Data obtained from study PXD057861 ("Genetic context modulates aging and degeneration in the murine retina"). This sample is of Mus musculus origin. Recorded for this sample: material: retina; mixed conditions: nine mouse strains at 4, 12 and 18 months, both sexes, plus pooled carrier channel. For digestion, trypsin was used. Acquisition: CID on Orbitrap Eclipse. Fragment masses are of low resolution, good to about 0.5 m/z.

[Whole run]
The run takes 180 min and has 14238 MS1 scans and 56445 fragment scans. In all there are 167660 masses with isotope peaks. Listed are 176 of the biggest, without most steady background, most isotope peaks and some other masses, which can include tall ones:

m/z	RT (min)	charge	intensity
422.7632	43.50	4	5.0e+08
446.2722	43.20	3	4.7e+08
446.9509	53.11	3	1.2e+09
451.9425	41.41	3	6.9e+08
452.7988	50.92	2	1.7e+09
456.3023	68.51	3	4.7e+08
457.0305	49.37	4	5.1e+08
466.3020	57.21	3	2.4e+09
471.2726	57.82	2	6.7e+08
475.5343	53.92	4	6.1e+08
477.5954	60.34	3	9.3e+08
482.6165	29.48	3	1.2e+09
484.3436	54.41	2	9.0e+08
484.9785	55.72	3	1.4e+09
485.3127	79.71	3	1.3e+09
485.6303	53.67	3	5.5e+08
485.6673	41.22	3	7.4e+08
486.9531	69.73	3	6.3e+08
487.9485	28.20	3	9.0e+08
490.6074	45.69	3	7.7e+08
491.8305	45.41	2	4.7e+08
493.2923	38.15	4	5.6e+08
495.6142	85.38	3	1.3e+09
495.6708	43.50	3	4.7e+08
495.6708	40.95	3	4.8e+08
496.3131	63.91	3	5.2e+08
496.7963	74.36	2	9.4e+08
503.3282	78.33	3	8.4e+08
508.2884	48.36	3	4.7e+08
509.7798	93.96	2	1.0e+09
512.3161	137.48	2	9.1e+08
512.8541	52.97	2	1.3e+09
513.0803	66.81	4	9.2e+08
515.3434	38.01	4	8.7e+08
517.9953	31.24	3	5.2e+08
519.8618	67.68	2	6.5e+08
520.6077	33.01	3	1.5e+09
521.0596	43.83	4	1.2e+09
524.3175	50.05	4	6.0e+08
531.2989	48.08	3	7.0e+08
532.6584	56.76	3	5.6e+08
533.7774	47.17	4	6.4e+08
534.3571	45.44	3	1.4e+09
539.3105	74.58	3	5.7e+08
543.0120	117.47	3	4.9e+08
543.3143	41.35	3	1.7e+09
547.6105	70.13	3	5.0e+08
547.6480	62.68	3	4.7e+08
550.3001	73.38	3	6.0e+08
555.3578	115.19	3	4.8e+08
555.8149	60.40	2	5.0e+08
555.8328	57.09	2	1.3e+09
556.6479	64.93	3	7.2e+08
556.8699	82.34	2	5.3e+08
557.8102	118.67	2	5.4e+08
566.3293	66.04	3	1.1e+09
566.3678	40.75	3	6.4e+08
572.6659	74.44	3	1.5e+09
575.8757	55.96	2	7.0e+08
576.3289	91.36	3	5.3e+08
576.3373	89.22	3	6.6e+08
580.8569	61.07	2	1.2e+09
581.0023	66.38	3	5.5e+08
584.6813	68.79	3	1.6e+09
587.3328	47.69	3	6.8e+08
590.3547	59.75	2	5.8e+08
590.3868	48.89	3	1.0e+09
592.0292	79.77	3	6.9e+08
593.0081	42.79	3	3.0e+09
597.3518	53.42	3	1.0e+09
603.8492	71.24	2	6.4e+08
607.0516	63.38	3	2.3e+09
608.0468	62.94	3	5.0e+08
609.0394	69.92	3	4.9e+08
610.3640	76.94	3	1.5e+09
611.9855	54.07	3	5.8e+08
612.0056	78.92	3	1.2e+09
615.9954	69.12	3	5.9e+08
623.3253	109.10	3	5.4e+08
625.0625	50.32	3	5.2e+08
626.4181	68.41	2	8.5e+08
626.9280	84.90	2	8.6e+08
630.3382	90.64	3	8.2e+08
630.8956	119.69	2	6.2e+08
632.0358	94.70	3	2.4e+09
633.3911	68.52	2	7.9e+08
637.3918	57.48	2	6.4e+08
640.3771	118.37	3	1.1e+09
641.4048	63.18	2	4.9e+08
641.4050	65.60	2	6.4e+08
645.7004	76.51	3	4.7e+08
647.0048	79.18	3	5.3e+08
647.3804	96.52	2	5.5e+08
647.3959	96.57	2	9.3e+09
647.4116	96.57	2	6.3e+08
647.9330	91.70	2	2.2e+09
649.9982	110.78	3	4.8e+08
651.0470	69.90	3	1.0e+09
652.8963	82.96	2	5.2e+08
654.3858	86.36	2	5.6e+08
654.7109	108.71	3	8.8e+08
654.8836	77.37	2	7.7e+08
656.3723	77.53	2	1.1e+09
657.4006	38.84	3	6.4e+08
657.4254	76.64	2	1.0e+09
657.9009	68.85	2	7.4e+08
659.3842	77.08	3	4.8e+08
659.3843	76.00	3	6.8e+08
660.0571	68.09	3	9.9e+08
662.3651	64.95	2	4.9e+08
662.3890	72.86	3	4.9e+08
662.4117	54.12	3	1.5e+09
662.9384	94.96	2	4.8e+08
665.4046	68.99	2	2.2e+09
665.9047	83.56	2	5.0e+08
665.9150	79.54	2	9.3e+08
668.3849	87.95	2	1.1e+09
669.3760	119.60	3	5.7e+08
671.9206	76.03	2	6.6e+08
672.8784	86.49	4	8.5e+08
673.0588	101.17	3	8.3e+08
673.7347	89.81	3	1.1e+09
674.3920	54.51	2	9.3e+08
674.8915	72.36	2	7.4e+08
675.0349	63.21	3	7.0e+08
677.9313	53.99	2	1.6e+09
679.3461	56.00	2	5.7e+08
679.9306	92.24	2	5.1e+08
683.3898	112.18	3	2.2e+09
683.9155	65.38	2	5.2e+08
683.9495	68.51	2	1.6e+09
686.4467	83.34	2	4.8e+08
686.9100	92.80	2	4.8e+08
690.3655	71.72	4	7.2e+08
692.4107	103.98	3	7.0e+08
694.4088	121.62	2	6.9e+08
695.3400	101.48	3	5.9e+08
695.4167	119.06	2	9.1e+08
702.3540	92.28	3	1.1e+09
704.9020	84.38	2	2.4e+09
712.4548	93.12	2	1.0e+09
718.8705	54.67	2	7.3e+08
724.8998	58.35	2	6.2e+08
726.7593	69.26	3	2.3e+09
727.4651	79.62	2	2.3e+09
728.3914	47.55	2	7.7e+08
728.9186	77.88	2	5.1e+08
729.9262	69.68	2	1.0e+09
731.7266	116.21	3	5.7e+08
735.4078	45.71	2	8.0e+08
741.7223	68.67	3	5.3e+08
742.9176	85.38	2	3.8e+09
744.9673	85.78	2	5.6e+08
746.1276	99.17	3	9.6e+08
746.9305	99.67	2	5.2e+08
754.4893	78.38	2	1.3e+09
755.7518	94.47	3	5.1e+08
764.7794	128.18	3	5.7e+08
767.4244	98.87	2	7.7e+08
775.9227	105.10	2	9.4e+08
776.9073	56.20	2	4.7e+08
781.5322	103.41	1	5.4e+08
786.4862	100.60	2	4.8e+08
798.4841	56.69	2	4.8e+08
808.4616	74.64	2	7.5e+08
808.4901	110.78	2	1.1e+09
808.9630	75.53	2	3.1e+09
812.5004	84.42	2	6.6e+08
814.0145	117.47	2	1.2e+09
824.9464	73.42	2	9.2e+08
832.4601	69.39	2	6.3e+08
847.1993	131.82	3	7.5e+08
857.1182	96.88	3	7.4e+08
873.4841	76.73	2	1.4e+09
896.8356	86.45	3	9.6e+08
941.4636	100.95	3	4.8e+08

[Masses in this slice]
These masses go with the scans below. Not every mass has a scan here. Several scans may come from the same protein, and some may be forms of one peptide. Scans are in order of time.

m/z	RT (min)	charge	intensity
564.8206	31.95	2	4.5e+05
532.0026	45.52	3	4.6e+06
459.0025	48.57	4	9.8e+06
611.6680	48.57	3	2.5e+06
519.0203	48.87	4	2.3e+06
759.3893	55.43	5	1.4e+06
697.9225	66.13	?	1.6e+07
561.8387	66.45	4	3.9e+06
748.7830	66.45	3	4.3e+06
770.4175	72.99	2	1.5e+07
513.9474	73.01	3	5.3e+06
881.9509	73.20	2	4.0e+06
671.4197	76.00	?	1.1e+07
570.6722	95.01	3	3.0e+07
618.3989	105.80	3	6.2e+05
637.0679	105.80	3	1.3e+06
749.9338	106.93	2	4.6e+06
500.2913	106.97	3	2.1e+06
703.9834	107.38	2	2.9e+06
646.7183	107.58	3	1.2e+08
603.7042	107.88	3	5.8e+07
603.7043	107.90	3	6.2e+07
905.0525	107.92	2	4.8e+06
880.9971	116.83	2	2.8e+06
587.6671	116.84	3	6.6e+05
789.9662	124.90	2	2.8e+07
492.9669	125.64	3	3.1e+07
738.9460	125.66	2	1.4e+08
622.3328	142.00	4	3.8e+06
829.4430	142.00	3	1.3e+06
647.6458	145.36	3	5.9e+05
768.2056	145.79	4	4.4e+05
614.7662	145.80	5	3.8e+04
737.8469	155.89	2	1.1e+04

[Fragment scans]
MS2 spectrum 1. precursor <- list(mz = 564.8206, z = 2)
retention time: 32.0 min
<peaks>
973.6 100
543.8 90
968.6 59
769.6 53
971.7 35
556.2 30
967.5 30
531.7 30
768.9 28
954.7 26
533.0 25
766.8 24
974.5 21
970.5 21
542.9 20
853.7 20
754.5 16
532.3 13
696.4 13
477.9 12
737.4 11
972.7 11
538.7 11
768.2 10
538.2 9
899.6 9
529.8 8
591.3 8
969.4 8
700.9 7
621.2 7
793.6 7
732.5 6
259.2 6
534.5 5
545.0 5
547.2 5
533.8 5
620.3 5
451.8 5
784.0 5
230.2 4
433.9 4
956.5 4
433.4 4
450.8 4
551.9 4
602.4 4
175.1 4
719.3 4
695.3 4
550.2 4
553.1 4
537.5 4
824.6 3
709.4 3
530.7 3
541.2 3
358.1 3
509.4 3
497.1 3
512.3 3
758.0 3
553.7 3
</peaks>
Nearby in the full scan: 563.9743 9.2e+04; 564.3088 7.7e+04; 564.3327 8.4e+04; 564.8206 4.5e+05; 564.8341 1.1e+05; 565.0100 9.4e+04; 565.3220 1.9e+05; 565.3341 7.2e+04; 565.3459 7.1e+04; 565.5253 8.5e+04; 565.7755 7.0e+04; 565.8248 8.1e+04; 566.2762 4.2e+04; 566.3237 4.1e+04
Annotation: 175.1 y(1), 538.2 y(4), 696.4 y(6), 433.4 b(1), 534.5 b(2), 591.3 b(3), 754.5 b(4), 853.7 b(5), 954.7 b(6), 737.4 b(4)-NH3, 556.2 precursor-H2O^2
Putative peptide: (tmtpro)-QTGYVTR
Posterior probability: 90%

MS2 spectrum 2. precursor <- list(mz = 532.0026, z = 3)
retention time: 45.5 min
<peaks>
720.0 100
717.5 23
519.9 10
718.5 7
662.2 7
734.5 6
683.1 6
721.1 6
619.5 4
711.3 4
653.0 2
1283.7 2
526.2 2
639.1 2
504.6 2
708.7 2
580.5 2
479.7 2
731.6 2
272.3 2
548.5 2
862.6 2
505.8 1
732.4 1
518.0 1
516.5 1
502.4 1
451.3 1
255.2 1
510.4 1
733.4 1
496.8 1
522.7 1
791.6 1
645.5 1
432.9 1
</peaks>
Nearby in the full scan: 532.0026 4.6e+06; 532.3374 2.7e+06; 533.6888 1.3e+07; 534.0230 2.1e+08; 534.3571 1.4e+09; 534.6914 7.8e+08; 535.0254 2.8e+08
Annotation: 272.3 y(2), 548.5 b(3), 619.5 b(4), 662.2 b(8)^2, 653.0 b(8)-H2O^2, 526.2 precursor-H2O^3
Putative peptide: (tmtpro)-GSVAIASK(tmtpro)PR
Posterior probability: 85%

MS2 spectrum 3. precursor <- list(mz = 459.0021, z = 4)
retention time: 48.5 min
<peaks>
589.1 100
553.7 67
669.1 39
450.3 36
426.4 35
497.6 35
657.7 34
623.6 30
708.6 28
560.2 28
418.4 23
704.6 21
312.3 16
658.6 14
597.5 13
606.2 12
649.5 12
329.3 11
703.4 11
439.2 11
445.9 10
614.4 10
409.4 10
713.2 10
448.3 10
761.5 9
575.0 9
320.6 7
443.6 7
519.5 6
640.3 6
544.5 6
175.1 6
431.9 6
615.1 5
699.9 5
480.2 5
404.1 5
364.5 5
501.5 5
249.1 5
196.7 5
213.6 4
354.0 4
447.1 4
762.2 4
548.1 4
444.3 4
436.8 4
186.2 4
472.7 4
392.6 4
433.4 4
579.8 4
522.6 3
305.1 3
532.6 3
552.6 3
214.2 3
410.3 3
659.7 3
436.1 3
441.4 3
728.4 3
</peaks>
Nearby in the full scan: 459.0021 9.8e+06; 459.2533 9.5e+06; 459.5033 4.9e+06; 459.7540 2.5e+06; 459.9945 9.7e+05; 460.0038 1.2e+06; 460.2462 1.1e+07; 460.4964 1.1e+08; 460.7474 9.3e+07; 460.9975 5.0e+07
Annotation: 312.3 y(2), 426.4 y(3), 497.6 y(4), 329.3 y(5)^2, 728.4 y(6), 614.4 y(10)^2, 439.2 y(11)^3, 708.6 y(12)^2, 418.4 b(1), 519.5 b(2), 553.7 b(7)^2, 589.1 b(8)^2, 669.1 b(9)^2, 704.6 b(10)^2, 761.5 b(11)^2, 501.5 b(2)-H2O, 657.7 y(11)^2 or y(5)
Putative peptide: (tmtpro)-LTSFRPVAC(cam)ANHR
Posterior probability: 99%

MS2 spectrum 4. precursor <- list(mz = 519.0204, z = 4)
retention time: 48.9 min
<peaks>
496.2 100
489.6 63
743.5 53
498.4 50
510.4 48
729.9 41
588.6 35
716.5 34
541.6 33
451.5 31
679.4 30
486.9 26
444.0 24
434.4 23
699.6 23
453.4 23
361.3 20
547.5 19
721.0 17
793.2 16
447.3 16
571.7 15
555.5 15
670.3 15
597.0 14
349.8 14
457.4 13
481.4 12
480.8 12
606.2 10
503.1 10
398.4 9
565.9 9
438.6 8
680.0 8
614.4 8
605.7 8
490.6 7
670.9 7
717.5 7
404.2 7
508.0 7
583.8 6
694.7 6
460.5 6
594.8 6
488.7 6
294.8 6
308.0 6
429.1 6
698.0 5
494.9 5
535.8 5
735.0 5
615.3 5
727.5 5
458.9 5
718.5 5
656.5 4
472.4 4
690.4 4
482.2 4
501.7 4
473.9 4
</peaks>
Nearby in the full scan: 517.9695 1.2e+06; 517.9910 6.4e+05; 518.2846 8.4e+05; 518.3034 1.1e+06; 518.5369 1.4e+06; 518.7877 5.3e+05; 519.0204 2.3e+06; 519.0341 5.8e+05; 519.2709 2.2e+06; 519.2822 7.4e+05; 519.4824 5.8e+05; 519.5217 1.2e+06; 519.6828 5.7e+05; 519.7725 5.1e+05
Annotation: 361.3 y(3), 489.6 y(4), 588.6 y(5), 716.5 y(6), 727.5 y(13)^2, 434.4 b(1), 451.5 b(5)^2, 486.9 b(6)^2, 555.5 b(7)^2, 606.2 b(8)^2, 679.4 b(9)^2, 743.5 b(10)^2, 496.2 b(10)^3, 793.2 b(11)^2, 597.0 b(8)-H2O^2, 490.6 y(4) 13C, 717.5 y(6) 13C
Putative peptide: (tmtpro)-EWGSHAHTFQVQSVR
Posterior probability: 99%

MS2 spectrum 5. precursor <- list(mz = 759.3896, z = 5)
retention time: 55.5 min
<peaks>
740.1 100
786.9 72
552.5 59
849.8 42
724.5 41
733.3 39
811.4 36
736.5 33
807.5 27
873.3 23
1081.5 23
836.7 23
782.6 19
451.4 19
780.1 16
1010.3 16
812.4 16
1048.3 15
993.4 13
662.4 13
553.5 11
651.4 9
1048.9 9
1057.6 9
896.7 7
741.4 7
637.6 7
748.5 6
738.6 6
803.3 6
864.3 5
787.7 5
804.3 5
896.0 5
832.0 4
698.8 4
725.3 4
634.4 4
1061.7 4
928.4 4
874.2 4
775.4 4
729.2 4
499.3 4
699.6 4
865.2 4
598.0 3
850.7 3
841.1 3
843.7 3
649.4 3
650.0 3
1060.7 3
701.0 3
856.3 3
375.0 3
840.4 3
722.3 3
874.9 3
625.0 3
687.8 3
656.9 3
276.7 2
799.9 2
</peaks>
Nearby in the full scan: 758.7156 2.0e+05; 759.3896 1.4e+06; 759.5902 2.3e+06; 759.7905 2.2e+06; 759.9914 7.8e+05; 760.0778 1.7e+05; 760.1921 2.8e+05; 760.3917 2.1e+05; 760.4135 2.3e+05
Annotation: 451.4 y(1), 552.5 y(2), 651.4 y(3), 649.4 b(3), 993.4 b(12)^2, 1057.6 b(13)^2, 849.8 b(14)^3, 873.3 b(15)^3, 1081.5 b(20)^3 or y(20)-NH3^3, 740.1 precursor-H3PO4^5, 553.5 y(2) 13C
Putative peptide: (tmtpro)-ETNVSK(tmtpro)EDTDQEEK(tmtpro)AS(ph)NEDVTK(tmtpro)
Posterior probability: 85%

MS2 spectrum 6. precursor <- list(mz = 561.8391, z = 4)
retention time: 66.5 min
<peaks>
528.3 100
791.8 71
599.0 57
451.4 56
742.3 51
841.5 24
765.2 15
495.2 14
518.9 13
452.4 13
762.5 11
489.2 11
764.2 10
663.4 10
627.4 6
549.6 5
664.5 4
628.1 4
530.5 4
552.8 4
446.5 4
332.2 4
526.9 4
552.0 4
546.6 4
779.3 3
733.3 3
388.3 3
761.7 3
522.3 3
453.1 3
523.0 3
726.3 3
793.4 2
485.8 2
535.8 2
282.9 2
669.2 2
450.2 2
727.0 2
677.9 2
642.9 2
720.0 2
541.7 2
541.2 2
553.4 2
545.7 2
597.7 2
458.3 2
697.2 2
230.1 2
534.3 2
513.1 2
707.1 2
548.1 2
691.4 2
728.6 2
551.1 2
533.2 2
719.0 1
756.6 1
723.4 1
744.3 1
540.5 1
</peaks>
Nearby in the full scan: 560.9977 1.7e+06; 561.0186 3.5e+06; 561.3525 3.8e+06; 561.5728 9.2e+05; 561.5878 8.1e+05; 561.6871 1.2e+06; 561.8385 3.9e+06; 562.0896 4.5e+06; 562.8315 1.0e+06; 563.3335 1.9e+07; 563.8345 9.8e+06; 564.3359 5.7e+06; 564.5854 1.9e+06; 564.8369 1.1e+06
Annotation: 451.4 y(1), 663.4 y(3), 332.2 y(3)^2, 762.5 y(4), 489.2 b(2), 841.5 b(6), 627.4 b(10)^2, 677.9 b(11)^2, 742.3 b(12)^2, 791.8 b(13)^2, 452.4 y(1) 13C, 664.5 y(3) 13C
Putative peptide: (tmtpro)-IATGHGQQGVTQVVLK(tmtpro)
Posterior probability: 99%

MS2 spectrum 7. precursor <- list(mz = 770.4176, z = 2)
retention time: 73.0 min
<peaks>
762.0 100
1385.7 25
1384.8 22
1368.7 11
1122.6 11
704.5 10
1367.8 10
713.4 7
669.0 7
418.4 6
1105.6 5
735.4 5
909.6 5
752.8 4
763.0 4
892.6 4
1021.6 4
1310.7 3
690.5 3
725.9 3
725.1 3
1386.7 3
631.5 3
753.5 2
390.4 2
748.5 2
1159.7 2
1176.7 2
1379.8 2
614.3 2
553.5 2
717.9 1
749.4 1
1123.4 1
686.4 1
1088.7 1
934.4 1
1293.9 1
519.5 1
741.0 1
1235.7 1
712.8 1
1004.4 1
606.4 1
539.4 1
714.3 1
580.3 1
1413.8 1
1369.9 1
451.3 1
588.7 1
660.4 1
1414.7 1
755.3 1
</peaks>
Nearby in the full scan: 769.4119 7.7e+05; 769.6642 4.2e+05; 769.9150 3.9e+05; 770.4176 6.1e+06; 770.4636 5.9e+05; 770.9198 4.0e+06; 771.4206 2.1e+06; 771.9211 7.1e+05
Relative to scan 3, the neutral mass is about 293.16 Da lighter. Shared peaks include that scan's b(1), b(9)^2 and b(10)^2.
Annotation: 631.5 y(6), 1021.6 y(9), 1122.6 y(10), 418.4 b(1), 753.5 b(4), 909.6 b(5), 669.0 b(9)^2, 704.5 b(10)^2, 735.4 b(4)-H2O, 892.6 b(5)-NH3, 390.4 a(1), 1123.4 y(10) 13C
Putative peptide: (tmtpro)-LTSFRPVAC(cam)AN
Posterior probability: 99%

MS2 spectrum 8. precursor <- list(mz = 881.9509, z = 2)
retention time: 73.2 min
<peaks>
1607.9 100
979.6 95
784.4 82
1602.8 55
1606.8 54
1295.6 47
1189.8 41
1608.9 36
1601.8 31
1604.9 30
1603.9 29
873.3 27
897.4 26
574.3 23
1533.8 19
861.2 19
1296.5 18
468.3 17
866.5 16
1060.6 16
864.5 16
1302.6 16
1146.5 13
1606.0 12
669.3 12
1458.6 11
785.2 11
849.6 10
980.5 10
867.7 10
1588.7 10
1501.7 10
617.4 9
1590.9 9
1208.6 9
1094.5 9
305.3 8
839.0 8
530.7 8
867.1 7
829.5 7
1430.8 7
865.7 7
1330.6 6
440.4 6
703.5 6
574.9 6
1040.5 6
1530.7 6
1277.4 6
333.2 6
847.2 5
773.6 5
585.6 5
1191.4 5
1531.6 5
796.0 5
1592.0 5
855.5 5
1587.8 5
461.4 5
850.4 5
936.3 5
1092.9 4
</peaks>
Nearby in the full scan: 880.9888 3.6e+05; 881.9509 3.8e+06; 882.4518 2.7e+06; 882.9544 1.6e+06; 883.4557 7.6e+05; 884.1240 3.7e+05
Annotation: 333.2 y(3), 461.4 y(4), 574.3 y(5), 703.5 y(6), 866.5 y(7), 979.6 y(8), 1094.5 y(9), 1208.6 y(10), 1295.6 y(11), 468.3 b(1), 669.3 b(3), 784.4 b(4), 897.4 b(5), 1060.6 b(6), 1189.8 b(7), 1302.6 b(8), 1430.8 b(9), 1501.7 b(10), 1588.7 b(11), 440.4 a(1), 873.3 precursor-H2O^2, 980.5 y(8) 13C, 1296.5 y(11) 13C
Putative peptide: (tmtpro)-YSNDLYELQASR
Posterior probability: 99%

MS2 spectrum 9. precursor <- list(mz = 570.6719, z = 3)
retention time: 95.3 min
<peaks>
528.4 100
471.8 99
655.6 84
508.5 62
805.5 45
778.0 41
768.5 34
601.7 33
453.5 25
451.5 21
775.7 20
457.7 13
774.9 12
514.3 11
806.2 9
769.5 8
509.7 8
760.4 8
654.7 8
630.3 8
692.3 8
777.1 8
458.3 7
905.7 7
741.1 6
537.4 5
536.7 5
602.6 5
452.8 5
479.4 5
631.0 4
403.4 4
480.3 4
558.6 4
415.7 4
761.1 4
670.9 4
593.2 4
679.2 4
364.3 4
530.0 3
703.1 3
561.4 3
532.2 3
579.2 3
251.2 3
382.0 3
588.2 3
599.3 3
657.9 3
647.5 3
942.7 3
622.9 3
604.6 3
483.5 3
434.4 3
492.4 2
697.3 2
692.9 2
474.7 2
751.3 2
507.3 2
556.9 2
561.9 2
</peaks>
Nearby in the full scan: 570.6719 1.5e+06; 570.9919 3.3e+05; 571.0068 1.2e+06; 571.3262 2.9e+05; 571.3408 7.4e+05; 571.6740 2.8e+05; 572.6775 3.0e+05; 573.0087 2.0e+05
Annotation: 451.5 y(1), 508.5 y(2), 655.6 y(3), 768.5 y(4), 905.7 y(5), 453.5 y(5)^2, 805.5 b(4), 942.7 b(5), 471.8 b(5)^2, 528.4 b(6)^2, 601.7 b(7)^2, 561.4 b(2)-H2O, 769.5 y(4) 13C
Putative peptide: (tmtpro)-NC(cam)ILHLFGK(tmtpro)
Posterior probability: 99%

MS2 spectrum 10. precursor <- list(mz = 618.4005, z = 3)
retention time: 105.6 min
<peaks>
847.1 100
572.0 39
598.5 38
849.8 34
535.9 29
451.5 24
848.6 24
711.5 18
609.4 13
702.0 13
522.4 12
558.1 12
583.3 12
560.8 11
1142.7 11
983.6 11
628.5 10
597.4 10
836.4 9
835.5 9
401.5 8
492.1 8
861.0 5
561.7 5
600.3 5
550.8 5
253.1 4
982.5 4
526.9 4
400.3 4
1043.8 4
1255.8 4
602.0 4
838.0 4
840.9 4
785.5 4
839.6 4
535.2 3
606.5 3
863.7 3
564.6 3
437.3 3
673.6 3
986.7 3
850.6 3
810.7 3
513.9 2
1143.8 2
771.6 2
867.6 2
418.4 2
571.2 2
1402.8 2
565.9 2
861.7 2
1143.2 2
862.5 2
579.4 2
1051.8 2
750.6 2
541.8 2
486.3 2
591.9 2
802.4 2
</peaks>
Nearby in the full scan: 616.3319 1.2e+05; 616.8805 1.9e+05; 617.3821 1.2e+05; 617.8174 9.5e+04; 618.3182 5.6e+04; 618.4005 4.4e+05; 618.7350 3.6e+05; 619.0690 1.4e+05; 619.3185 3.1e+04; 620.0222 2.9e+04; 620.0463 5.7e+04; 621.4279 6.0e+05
Annotation: 451.5 y(1), 598.5 y(2), 711.5 y(3), 810.7 y(4), 867.6 y(5), 1051.8 y(7), 418.4 b(1), 673.6 b(3), 437.3 b(5)^2, 986.7 b(6), 1043.8 b(7), 522.4 b(7)^2, 1142.7 b(8), 572.0 b(8)^2, 1255.8 b(9), 628.5 b(9)^2, 1402.8 b(10), 702.0 b(10)^2, 785.5 b(4)-NH3
Putative peptide: (tmtpro)-LRVEALGVIFK(tmtpro)
Posterior probability: 99%

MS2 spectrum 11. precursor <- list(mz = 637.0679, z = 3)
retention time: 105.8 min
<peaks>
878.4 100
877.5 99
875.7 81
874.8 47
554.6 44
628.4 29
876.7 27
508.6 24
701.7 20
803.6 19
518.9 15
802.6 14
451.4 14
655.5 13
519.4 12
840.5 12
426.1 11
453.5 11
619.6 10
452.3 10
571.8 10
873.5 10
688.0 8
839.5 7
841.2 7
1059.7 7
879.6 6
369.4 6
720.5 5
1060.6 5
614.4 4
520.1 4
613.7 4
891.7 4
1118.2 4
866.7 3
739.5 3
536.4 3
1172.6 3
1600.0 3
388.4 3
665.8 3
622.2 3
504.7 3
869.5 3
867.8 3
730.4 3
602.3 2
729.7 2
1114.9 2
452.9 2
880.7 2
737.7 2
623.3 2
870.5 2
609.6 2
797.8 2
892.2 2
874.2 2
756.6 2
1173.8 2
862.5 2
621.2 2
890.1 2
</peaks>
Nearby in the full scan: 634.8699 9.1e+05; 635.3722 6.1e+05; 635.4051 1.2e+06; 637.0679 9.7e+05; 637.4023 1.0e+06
Annotation: 451.4 y(1), 508.6 y(2), 655.5 y(3), 802.6 y(4), 873.5 y(5), 1059.7 y(6), 1172.6 y(7), 737.7 b(1), 369.4 b(1)^2, 426.1 b(2)^2, 518.9 b(3)^2, 554.6 b(4)^2, 701.7 b(6)^2, 1060.6 y(6) 13C, 1173.8 y(7) 13C
Putative peptide: (tmtpro)-K(tmtpro)IWAFFGK(tmtpro)
Posterior probability: 99%

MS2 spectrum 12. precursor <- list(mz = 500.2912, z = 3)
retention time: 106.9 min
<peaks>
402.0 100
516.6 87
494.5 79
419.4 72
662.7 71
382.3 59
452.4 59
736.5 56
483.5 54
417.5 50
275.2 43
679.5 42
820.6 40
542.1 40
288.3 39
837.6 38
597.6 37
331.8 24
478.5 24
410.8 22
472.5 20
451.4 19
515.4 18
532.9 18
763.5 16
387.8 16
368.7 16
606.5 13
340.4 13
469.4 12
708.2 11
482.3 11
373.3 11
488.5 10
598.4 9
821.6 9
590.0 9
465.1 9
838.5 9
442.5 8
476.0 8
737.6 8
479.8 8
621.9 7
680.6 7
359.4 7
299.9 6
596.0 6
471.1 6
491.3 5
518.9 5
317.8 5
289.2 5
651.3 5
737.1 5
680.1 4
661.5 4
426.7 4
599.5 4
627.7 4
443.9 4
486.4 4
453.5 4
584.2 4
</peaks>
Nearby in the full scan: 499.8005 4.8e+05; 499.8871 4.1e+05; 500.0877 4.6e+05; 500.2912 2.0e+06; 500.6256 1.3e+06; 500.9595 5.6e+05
Annotation: 288.3 y(2), 417.5 y(3), 516.6 y(4), 679.5 y(5), 340.4 y(5)^2, 736.5 y(6), 368.7 y(6)^2, 837.6 y(7), 419.4 y(7)^2, 476.0 y(8)^2, 452.4 b(1), 763.5 b(4), 820.6 b(5), 542.1 b(7)^2, 606.5 b(8)^2, 661.5 y(5)-H2O, 515.4 y(9)-H2O^2, 402.0 b(5)-H2O^2, 483.5 b(6)-H2O^2, 532.9 b(7)-H2O^2, 597.6 b(8)-H2O^2, 494.5 precursor-H2O^3, 453.5 b(1) 13C, 821.6 b(5) 13C, 838.5 y(7) 13C
Putative peptide: (tmtpro)-FPLTGYVELR
Posterior probability: 99%

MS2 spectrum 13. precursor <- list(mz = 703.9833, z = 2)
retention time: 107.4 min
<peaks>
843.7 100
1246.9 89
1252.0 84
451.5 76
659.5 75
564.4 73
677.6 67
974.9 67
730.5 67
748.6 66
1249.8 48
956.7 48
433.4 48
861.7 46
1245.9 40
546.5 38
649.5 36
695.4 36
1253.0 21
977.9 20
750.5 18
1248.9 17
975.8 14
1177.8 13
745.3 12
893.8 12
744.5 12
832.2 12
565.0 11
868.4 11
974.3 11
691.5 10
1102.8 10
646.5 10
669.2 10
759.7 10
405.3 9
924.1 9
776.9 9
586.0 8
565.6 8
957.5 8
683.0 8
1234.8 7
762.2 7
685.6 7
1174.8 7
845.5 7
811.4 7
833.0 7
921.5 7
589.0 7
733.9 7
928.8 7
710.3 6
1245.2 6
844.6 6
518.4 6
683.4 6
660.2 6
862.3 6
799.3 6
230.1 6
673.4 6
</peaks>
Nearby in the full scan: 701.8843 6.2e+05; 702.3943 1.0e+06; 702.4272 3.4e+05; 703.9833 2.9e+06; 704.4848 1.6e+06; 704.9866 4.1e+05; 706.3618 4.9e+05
Annotation: 451.5 y(1), 564.4 y(2), 677.6 y(3), 748.6 y(4), 861.7 y(5), 974.9 y(6), 433.4 b(1), 546.5 b(2), 659.5 b(3), 730.5 b(4), 843.7 b(5), 956.7 b(6), 405.3 a(1), 518.4 a(2), 928.8 a(6), 695.4 precursor-H2O^2, 957.5 b(6) 13C, 975.8 y(6) 13C
Putative peptide: (tmtpro)-QLLAILK(tmtpro)
Posterior probability: 95%

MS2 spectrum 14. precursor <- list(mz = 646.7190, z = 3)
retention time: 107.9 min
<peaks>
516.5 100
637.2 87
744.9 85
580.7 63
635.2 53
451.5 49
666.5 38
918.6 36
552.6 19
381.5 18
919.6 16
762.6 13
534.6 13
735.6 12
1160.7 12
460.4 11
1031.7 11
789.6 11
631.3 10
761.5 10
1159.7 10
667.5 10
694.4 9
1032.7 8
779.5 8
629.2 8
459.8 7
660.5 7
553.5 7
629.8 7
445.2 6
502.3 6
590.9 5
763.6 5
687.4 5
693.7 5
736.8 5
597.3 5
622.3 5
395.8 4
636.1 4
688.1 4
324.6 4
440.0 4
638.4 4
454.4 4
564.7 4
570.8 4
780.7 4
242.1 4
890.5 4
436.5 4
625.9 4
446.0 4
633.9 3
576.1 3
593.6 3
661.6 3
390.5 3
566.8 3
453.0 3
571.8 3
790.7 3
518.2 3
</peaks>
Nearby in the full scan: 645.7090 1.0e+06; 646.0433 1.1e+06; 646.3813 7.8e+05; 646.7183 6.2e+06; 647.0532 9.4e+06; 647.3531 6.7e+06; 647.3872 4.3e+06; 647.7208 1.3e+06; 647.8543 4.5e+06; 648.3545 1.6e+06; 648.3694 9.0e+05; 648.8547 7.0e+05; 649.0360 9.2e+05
Annotation: 451.5 y(1), 552.6 y(2), 666.5 y(3), 779.5 y(4), 390.5 y(4)^2, 454.4 y(5)^2, 660.5 b(3), 789.6 b(4), 918.6 b(5), 1031.7 b(6), 516.5 b(6)^2, 1159.7 b(7), 580.7 b(7)^2, 637.2 b(8)^2, 744.9 b(10)^2, 534.6 y(2)-H2O, 762.6 y(4)-NH3, 735.6 b(10)-H2O^2, 761.5 y(4)-H2O or a(4), 553.5 y(2) 13C, 661.6 b(3) 13C, 667.5 y(3) 13C, 763.6 y(4)-NH3 13C, 780.7 y(4) 13C, 790.7 b(4) 13C, 919.6 b(5) 13C, 1032.7 b(6) 13C
Putative peptide: (tmtpro)-EILEELQLNTK(tmtpro)
Posterior probability: 99%

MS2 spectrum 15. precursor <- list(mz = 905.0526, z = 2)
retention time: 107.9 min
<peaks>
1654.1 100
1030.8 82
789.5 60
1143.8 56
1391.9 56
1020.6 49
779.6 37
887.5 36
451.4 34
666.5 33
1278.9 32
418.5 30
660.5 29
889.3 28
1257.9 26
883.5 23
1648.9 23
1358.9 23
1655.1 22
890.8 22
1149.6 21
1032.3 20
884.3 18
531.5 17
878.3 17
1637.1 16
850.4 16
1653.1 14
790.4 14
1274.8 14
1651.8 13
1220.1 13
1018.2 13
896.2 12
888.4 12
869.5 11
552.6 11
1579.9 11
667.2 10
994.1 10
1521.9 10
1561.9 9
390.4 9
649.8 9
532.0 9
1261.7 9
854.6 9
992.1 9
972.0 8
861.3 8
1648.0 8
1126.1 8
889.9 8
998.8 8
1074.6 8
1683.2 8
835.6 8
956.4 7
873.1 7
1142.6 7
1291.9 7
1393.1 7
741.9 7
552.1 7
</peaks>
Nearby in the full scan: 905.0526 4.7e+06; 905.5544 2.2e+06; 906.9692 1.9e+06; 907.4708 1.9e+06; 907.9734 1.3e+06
Relative to scan 14, the neutral mass is about 129.04 Da lighter. The peaks in common include that scan's y(1), y(2), y(3) and y(4). Moved by the same mass: that scan's b(3) to 531.5 (b(2) here), b(4) to 660.5 (b(3) here), b(5) to 789.5 (b(4) here), b(7) to 1030.8 (b(6) here).
Annotation: 451.4 y(1), 552.6 y(2), 666.5 y(3), 779.6 y(4), 1020.6 y(6), 1278.9 y(8), 1391.9 y(9), 418.5 b(1), 531.5 b(2), 660.5 b(3), 789.5 b(4), 1030.8 b(6), 1143.8 b(7), 1257.9 b(8), 1358.9 b(9), 390.4 a(1), 896.2 precursor-H2O^2, 790.4 b(4) 13C
Putative peptide: (tmtpro)-ILEELQLNTK(tmtpro)
Posterior probability: 99%

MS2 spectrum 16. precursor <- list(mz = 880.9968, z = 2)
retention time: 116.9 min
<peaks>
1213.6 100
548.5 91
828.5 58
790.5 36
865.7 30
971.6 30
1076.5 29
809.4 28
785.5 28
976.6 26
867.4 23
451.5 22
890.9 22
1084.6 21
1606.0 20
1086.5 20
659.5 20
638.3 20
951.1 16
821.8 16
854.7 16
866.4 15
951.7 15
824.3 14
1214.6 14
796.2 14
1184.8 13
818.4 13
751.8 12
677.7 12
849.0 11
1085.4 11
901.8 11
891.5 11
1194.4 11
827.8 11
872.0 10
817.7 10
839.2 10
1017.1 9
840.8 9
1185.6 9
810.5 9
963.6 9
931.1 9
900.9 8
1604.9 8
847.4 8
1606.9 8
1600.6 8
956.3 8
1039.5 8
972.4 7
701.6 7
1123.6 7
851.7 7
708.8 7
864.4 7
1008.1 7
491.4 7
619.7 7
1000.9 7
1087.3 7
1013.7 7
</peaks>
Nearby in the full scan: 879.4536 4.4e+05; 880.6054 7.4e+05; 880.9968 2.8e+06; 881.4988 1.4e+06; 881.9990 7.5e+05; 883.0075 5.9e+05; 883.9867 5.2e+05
Annotation: 451.5 y(1), 548.5 y(2), 790.5 y(4), 976.6 y(5), 1123.6 y(6), 491.4 b(2), 638.3 b(3), 785.5 b(4), 971.6 b(5), 1084.6 b(6), 1213.6 b(7), 659.5 y(3)-H2O, 872.0 precursor-H2O^2, 972.4 b(5) 13C, 1085.4 b(6) 13C, 1214.6 b(7) 13C
Putative peptide: (tmtpro)-GEFFWLEPK(tmtpro)
Posterior probability: 99%

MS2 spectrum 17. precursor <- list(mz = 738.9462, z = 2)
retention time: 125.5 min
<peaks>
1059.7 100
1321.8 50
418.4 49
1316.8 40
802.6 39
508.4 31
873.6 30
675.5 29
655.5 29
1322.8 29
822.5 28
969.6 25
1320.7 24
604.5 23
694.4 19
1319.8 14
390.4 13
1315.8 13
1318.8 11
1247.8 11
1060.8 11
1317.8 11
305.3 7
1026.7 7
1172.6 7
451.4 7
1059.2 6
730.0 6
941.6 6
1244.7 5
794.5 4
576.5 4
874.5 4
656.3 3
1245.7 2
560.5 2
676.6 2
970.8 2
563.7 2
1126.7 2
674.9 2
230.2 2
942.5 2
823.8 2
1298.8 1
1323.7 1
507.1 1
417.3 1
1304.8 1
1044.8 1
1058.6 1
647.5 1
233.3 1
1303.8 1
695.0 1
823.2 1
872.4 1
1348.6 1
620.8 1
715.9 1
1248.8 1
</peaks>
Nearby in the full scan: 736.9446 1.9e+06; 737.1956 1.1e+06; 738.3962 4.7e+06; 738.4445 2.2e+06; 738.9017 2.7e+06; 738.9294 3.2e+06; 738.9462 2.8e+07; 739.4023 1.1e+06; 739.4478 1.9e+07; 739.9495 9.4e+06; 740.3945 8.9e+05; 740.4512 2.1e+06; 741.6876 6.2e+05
Against scan 11, the neutral mass is about 432.30 Da lighter. Recurring here: scan 11's y(1), y(2), y(3), y(4), y(5) and y(6).
Annotation: 451.4 y(1), 508.4 y(2), 655.5 y(3), 802.6 y(4), 873.6 y(5), 1059.7 y(6), 418.4 b(1), 604.5 b(2), 675.5 b(3), 822.5 b(4), 969.6 b(5), 1026.7 b(6), 390.4 a(1), 576.5 a(2), 794.5 a(4), 941.6 a(5), 730.0 precursor-H2O^2, 656.3 y(3) 13C, 676.6 b(3) 13C, 874.5 y(5) 13C, 970.8 b(5) 13C, 1060.8 y(6) 13C
Putative peptide: (tmtpro)-IWAFFGK(tmtpro)
Posterior probability: 99%

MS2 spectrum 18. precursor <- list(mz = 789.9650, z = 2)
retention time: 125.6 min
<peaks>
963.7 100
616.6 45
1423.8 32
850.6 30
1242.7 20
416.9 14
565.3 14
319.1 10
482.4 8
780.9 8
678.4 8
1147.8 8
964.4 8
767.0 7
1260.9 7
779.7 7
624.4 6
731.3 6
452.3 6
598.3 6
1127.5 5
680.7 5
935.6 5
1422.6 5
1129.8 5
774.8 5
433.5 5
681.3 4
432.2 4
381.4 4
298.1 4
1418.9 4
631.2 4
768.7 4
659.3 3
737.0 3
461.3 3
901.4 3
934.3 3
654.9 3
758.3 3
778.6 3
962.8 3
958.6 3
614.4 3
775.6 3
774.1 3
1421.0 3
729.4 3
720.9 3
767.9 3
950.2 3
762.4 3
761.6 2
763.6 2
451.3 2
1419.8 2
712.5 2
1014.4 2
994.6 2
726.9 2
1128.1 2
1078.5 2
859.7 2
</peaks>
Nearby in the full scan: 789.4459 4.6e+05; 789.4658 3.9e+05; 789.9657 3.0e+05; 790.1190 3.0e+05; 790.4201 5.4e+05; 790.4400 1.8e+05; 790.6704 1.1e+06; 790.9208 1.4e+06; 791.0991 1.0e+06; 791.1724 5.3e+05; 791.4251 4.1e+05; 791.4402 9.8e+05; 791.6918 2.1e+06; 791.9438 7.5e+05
Annotation: 319.1 y(2), 432.2 y(3), 616.6 y(5), 729.4 y(6), 451.3 y(8)^2, 452.3 b(1), 565.3 b(2), 678.4 b(3), 779.7 b(4), 850.6 b(5), 963.7 b(6), 1147.8 b(8), 1260.9 b(9), 1423.8 b(10), 598.3 y(5)-H2O, 761.6 b(4)-H2O, 1129.8 b(8)-H2O, 1242.7 b(9)-H2O, 935.6 a(6), 780.9 precursor-H2O^2
Putative peptide: (tmtpro)-FIITALPSIYH
Posterior probability: 99%

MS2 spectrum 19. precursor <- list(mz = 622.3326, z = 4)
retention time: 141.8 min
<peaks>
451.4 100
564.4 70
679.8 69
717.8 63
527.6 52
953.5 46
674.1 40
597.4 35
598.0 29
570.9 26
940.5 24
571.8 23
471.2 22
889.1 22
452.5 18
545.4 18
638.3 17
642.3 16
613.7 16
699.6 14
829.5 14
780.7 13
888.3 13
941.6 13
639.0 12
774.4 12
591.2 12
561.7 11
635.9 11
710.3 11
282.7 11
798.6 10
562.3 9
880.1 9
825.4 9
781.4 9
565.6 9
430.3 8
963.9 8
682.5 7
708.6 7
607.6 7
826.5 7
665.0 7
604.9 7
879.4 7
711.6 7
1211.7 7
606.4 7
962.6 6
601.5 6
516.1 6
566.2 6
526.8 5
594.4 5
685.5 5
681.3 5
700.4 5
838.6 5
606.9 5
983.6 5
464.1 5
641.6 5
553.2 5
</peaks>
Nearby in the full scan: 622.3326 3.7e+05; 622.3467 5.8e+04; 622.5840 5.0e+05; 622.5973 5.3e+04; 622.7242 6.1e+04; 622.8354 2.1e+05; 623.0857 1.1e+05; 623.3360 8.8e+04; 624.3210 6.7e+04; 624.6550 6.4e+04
Annotation: 451.4 y(1), 564.4 y(2), 282.7 y(2)^2, 711.6 y(3), 798.6 y(4), 464.1 y(5)^2, 545.4 y(6)^2, 638.3 y(7)^2, 674.1 y(8)^2, 717.8 y(9)^2, 774.4 y(10)^2, 838.6 y(11)^2, 682.5 b(3), 940.5 b(5), 527.6 b(6)^2, 570.9 b(7)^2, 1211.7 b(8), 606.4 b(8)^2, 699.6 b(9)^2, 665.0 y(8)-H2O^2, 708.6 y(9)-H2O^2, 829.5 y(11)-H2O^2, 597.4 b(8)-H2O^2, 879.4 b(12)-H2O^2, 452.5 y(1) 13C, 565.6 y(2) 13C, 941.6 b(5) 13C
Putative peptide: (tmtpro)-FTEEELSAWYQSFLK(tmtpro)
Posterior probability: 99%

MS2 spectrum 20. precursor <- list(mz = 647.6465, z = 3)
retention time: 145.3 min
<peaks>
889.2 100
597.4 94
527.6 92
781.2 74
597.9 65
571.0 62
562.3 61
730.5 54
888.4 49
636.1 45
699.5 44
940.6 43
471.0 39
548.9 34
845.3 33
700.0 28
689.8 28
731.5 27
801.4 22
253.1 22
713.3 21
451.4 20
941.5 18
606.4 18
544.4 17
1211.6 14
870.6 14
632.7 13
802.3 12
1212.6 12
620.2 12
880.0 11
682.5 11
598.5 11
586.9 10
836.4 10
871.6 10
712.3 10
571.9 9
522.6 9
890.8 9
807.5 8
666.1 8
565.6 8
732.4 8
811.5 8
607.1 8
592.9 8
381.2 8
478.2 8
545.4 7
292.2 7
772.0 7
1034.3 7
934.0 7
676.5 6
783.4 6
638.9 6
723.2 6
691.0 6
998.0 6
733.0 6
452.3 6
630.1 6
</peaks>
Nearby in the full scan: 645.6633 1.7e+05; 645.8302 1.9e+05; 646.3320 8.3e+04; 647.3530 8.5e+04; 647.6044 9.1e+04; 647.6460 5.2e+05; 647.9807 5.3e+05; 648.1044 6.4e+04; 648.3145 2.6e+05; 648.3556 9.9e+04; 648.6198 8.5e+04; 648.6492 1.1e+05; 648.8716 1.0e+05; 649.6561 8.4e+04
Compared with scan 19, the neutral mass is about 545.38 Da lighter. The peaks in common include scan 19's b(3), b(5), b(6)^2, b(7)^2, b(8), b(8)^2 and b(9)^2. Shifted by that mass: that scan's y(4) to 253.1 (y(2) here).
Annotation: 253.1 y(2), 381.2 y(3), 544.4 y(4), 730.5 y(5), 801.4 y(6), 682.5 b(3), 811.5 b(4), 940.6 b(5), 471.0 b(5)^2, 527.6 b(6)^2, 571.0 b(7)^2, 1211.6 b(8), 606.4 b(8)^2, 699.5 b(9)^2, 781.2 b(10)^2, 845.3 b(11)^2, 712.3 y(5)-H2O, 597.4 b(8)-H2O^2, 772.0 b(10)-H2O^2, 888.4 y(7) or b(12)^2, 545.4 y(4) 13C, 731.5 y(5) 13C, 802.3 y(6) 13C, 941.5 b(5) 13C, 1212.6 b(8) 13C
Putative peptide: (tmtpro)-FTEEELSAWYQSF
Posterior probability: 99%

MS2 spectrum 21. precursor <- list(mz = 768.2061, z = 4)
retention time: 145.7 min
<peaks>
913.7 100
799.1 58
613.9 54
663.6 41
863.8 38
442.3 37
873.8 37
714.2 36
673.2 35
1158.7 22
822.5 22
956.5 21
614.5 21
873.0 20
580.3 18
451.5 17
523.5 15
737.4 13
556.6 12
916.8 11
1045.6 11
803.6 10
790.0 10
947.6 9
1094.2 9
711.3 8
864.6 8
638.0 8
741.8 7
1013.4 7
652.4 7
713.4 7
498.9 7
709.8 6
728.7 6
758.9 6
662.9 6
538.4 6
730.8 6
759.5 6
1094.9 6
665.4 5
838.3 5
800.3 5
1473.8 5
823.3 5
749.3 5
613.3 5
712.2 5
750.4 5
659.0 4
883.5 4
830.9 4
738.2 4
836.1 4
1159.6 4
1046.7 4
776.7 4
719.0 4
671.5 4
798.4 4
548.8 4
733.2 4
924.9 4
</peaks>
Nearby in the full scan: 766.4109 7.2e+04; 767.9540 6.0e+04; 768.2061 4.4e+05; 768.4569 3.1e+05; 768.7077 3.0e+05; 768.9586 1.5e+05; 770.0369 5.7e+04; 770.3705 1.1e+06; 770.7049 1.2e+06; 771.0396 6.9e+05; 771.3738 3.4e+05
Annotation: 451.5 y(1), 442.3 y(2)^2, 498.9 y(3)^2, 556.6 y(4)^2, 613.9 y(5)^2, 663.6 y(6)^2, 714.2 y(7)^2, 799.1 y(9)^2, 863.8 y(10)^2, 956.5 y(11)^2, 1013.4 y(12)^2, 803.6 b(5), 916.8 b(6), 1045.6 b(7), 523.5 b(7)^2, 1158.7 b(8), 673.2 b(9)^2, 1473.8 b(10), 737.4 b(10)^2, 822.5 b(12)^2, 873.0 b(13)^2, 1094.2 b(17)^2, 790.0 y(9)-H2O^2, 947.6 y(11)-H2O^2, 913.7 b(14)-H2O^2, 1046.7 b(7) 13C, 1159.6 b(8) 13C
Putative peptide: (tmtpro)-NGLTLIELWEGLTVDDIK(tmtpro)K(tmtpro)
Posterior probability: 99%

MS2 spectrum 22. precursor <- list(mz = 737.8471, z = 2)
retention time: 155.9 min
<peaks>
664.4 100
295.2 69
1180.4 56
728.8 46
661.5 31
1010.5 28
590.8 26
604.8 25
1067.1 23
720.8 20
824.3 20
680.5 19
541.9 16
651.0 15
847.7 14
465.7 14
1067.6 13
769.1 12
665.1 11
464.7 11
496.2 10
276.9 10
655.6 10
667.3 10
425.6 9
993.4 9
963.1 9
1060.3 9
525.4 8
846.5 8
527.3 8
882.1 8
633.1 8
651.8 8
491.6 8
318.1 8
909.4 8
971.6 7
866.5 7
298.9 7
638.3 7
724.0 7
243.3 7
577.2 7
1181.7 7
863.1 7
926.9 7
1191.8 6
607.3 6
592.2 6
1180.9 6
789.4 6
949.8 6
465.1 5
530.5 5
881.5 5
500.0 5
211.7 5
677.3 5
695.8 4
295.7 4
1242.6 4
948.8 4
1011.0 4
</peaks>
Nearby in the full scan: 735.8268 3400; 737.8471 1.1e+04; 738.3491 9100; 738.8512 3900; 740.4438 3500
Annotation: -
Putative peptide: unassigned

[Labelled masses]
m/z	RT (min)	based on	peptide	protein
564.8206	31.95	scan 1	(tmtpro)-QTGYVTR	Pde6c
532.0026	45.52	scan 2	(tmtpro)-GSVAIASK(tmtpro)PR	Oxct1
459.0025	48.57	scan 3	(tmtpro)-LTSFRPVAC(cam)ANHR	Cryba4
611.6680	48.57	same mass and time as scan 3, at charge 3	(tmtpro)-LTSFRPVAC(cam)ANHR	Cryba4
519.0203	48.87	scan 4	(tmtpro)-EWGSHAHTFQVQSVR	Cryba4
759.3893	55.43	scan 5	(tmtpro)-ETNVSK(tmtpro)EDTDQEEK(tmtpro)AS(ph)NEDVTK(tmtpro)	Psip1
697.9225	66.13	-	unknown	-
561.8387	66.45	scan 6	(tmtpro)-IATGHGQQGVTQVVLK(tmtpro)	Hcfc1
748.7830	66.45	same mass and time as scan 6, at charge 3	(tmtpro)-IATGHGQQGVTQVVLK(tmtpro)	Hcfc1
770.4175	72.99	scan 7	(tmtpro)-LTSFRPVAC(cam)AN	Cryba4
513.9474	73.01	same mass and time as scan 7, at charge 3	(tmtpro)-LTSFRPVAC(cam)AN	Cryba4
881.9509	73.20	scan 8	(tmtpro)-YSNDLYELQASR	Hcfc1
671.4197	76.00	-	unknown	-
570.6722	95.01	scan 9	(tmtpro)-NC(cam)ILHLFGK(tmtpro)	Opn1mw
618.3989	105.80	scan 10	(tmtpro)-LRVEALGVIFK(tmtpro)	Pde6c
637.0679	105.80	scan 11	(tmtpro)-K(tmtpro)IWAFFGK(tmtpro)	Rcvrn
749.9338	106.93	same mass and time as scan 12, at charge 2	(tmtpro)-FPLTGYVELR	Ndufs3
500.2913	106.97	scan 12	(tmtpro)-FPLTGYVELR	Ndufs3
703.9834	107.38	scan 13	(tmtpro)-QLLAILK(tmtpro)	Pde6c (or a close relative)
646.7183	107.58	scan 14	(tmtpro)-EILEELQLNTK(tmtpro)	Rcvrn
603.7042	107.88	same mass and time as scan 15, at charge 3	(tmtpro)-ILEELQLNTK(tmtpro)	Rcvrn
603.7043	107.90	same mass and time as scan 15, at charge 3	(tmtpro)-ILEELQLNTK(tmtpro)	Rcvrn
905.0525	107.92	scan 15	(tmtpro)-ILEELQLNTK(tmtpro)	Rcvrn
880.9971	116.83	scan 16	(tmtpro)-GEFFWLEPK(tmtpro)	Slc7a8
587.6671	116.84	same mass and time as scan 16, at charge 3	(tmtpro)-GEFFWLEPK(tmtpro)	Slc7a8
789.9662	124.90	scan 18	(tmtpro)-FIITALPSIYH	Tmx1
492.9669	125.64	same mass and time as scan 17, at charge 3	(tmtpro)-IWAFFGK(tmtpro)	Rcvrn
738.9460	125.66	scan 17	(tmtpro)-IWAFFGK(tmtpro)	Rcvrn
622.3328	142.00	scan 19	(tmtpro)-FTEEELSAWYQSFLK(tmtpro)	Rcvrn
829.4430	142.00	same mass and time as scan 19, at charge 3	(tmtpro)-FTEEELSAWYQSFLK(tmtpro)	Rcvrn
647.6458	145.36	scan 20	(tmtpro)-FTEEELSAWYQSF	Rcvrn
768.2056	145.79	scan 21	(tmtpro)-NGLTLIELWEGLTVDDIK(tmtpro)K(tmtpro)	Oxct1
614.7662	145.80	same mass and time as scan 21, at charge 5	(tmtpro)-NGLTLIELWEGLTVDDIK(tmtpro)K(tmtpro)	Oxct1
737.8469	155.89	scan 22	unknown	-

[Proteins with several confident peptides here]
- Scans 1, 10 and 13: 3 peptides of Cone cGMP-specific 3',5'-cyclic phosphodiesterase subunit alpha' (Pde6c, Q91ZQ1). These scans cover residues 28-38, 171-177 and 489-495 of its 861 residues. 1 of the peptides could also come from a close relative.
- Scans 2 and 21: 2 peptides of Succinyl-CoA:3-ketoacid coenzyme A transferase 1, mitochondrial (Oxct1, Q9D0K2). These scans cover residues 178-187 and 482-500 of its 520 residues.
- Scans 3, 4 and 7: 3 peptides of Beta-crystallin A4 (Cryba4, Q9JJV0). These scans cover residues 91-103 and 178-192 of its 196 residues.
- Scans 6 and 8: 2 peptides of Host cell factor 1 (Hcfc1, Q61191). These scans cover residues 106-117 and 821-836 of its 2045 residues.
- Scans 11, 14, 15, 17, 19 and 20: 6 peptides of Recoverin (Rcvrn, P34057). These scans cover residues 12-37 and 154-161 of its 202 residues.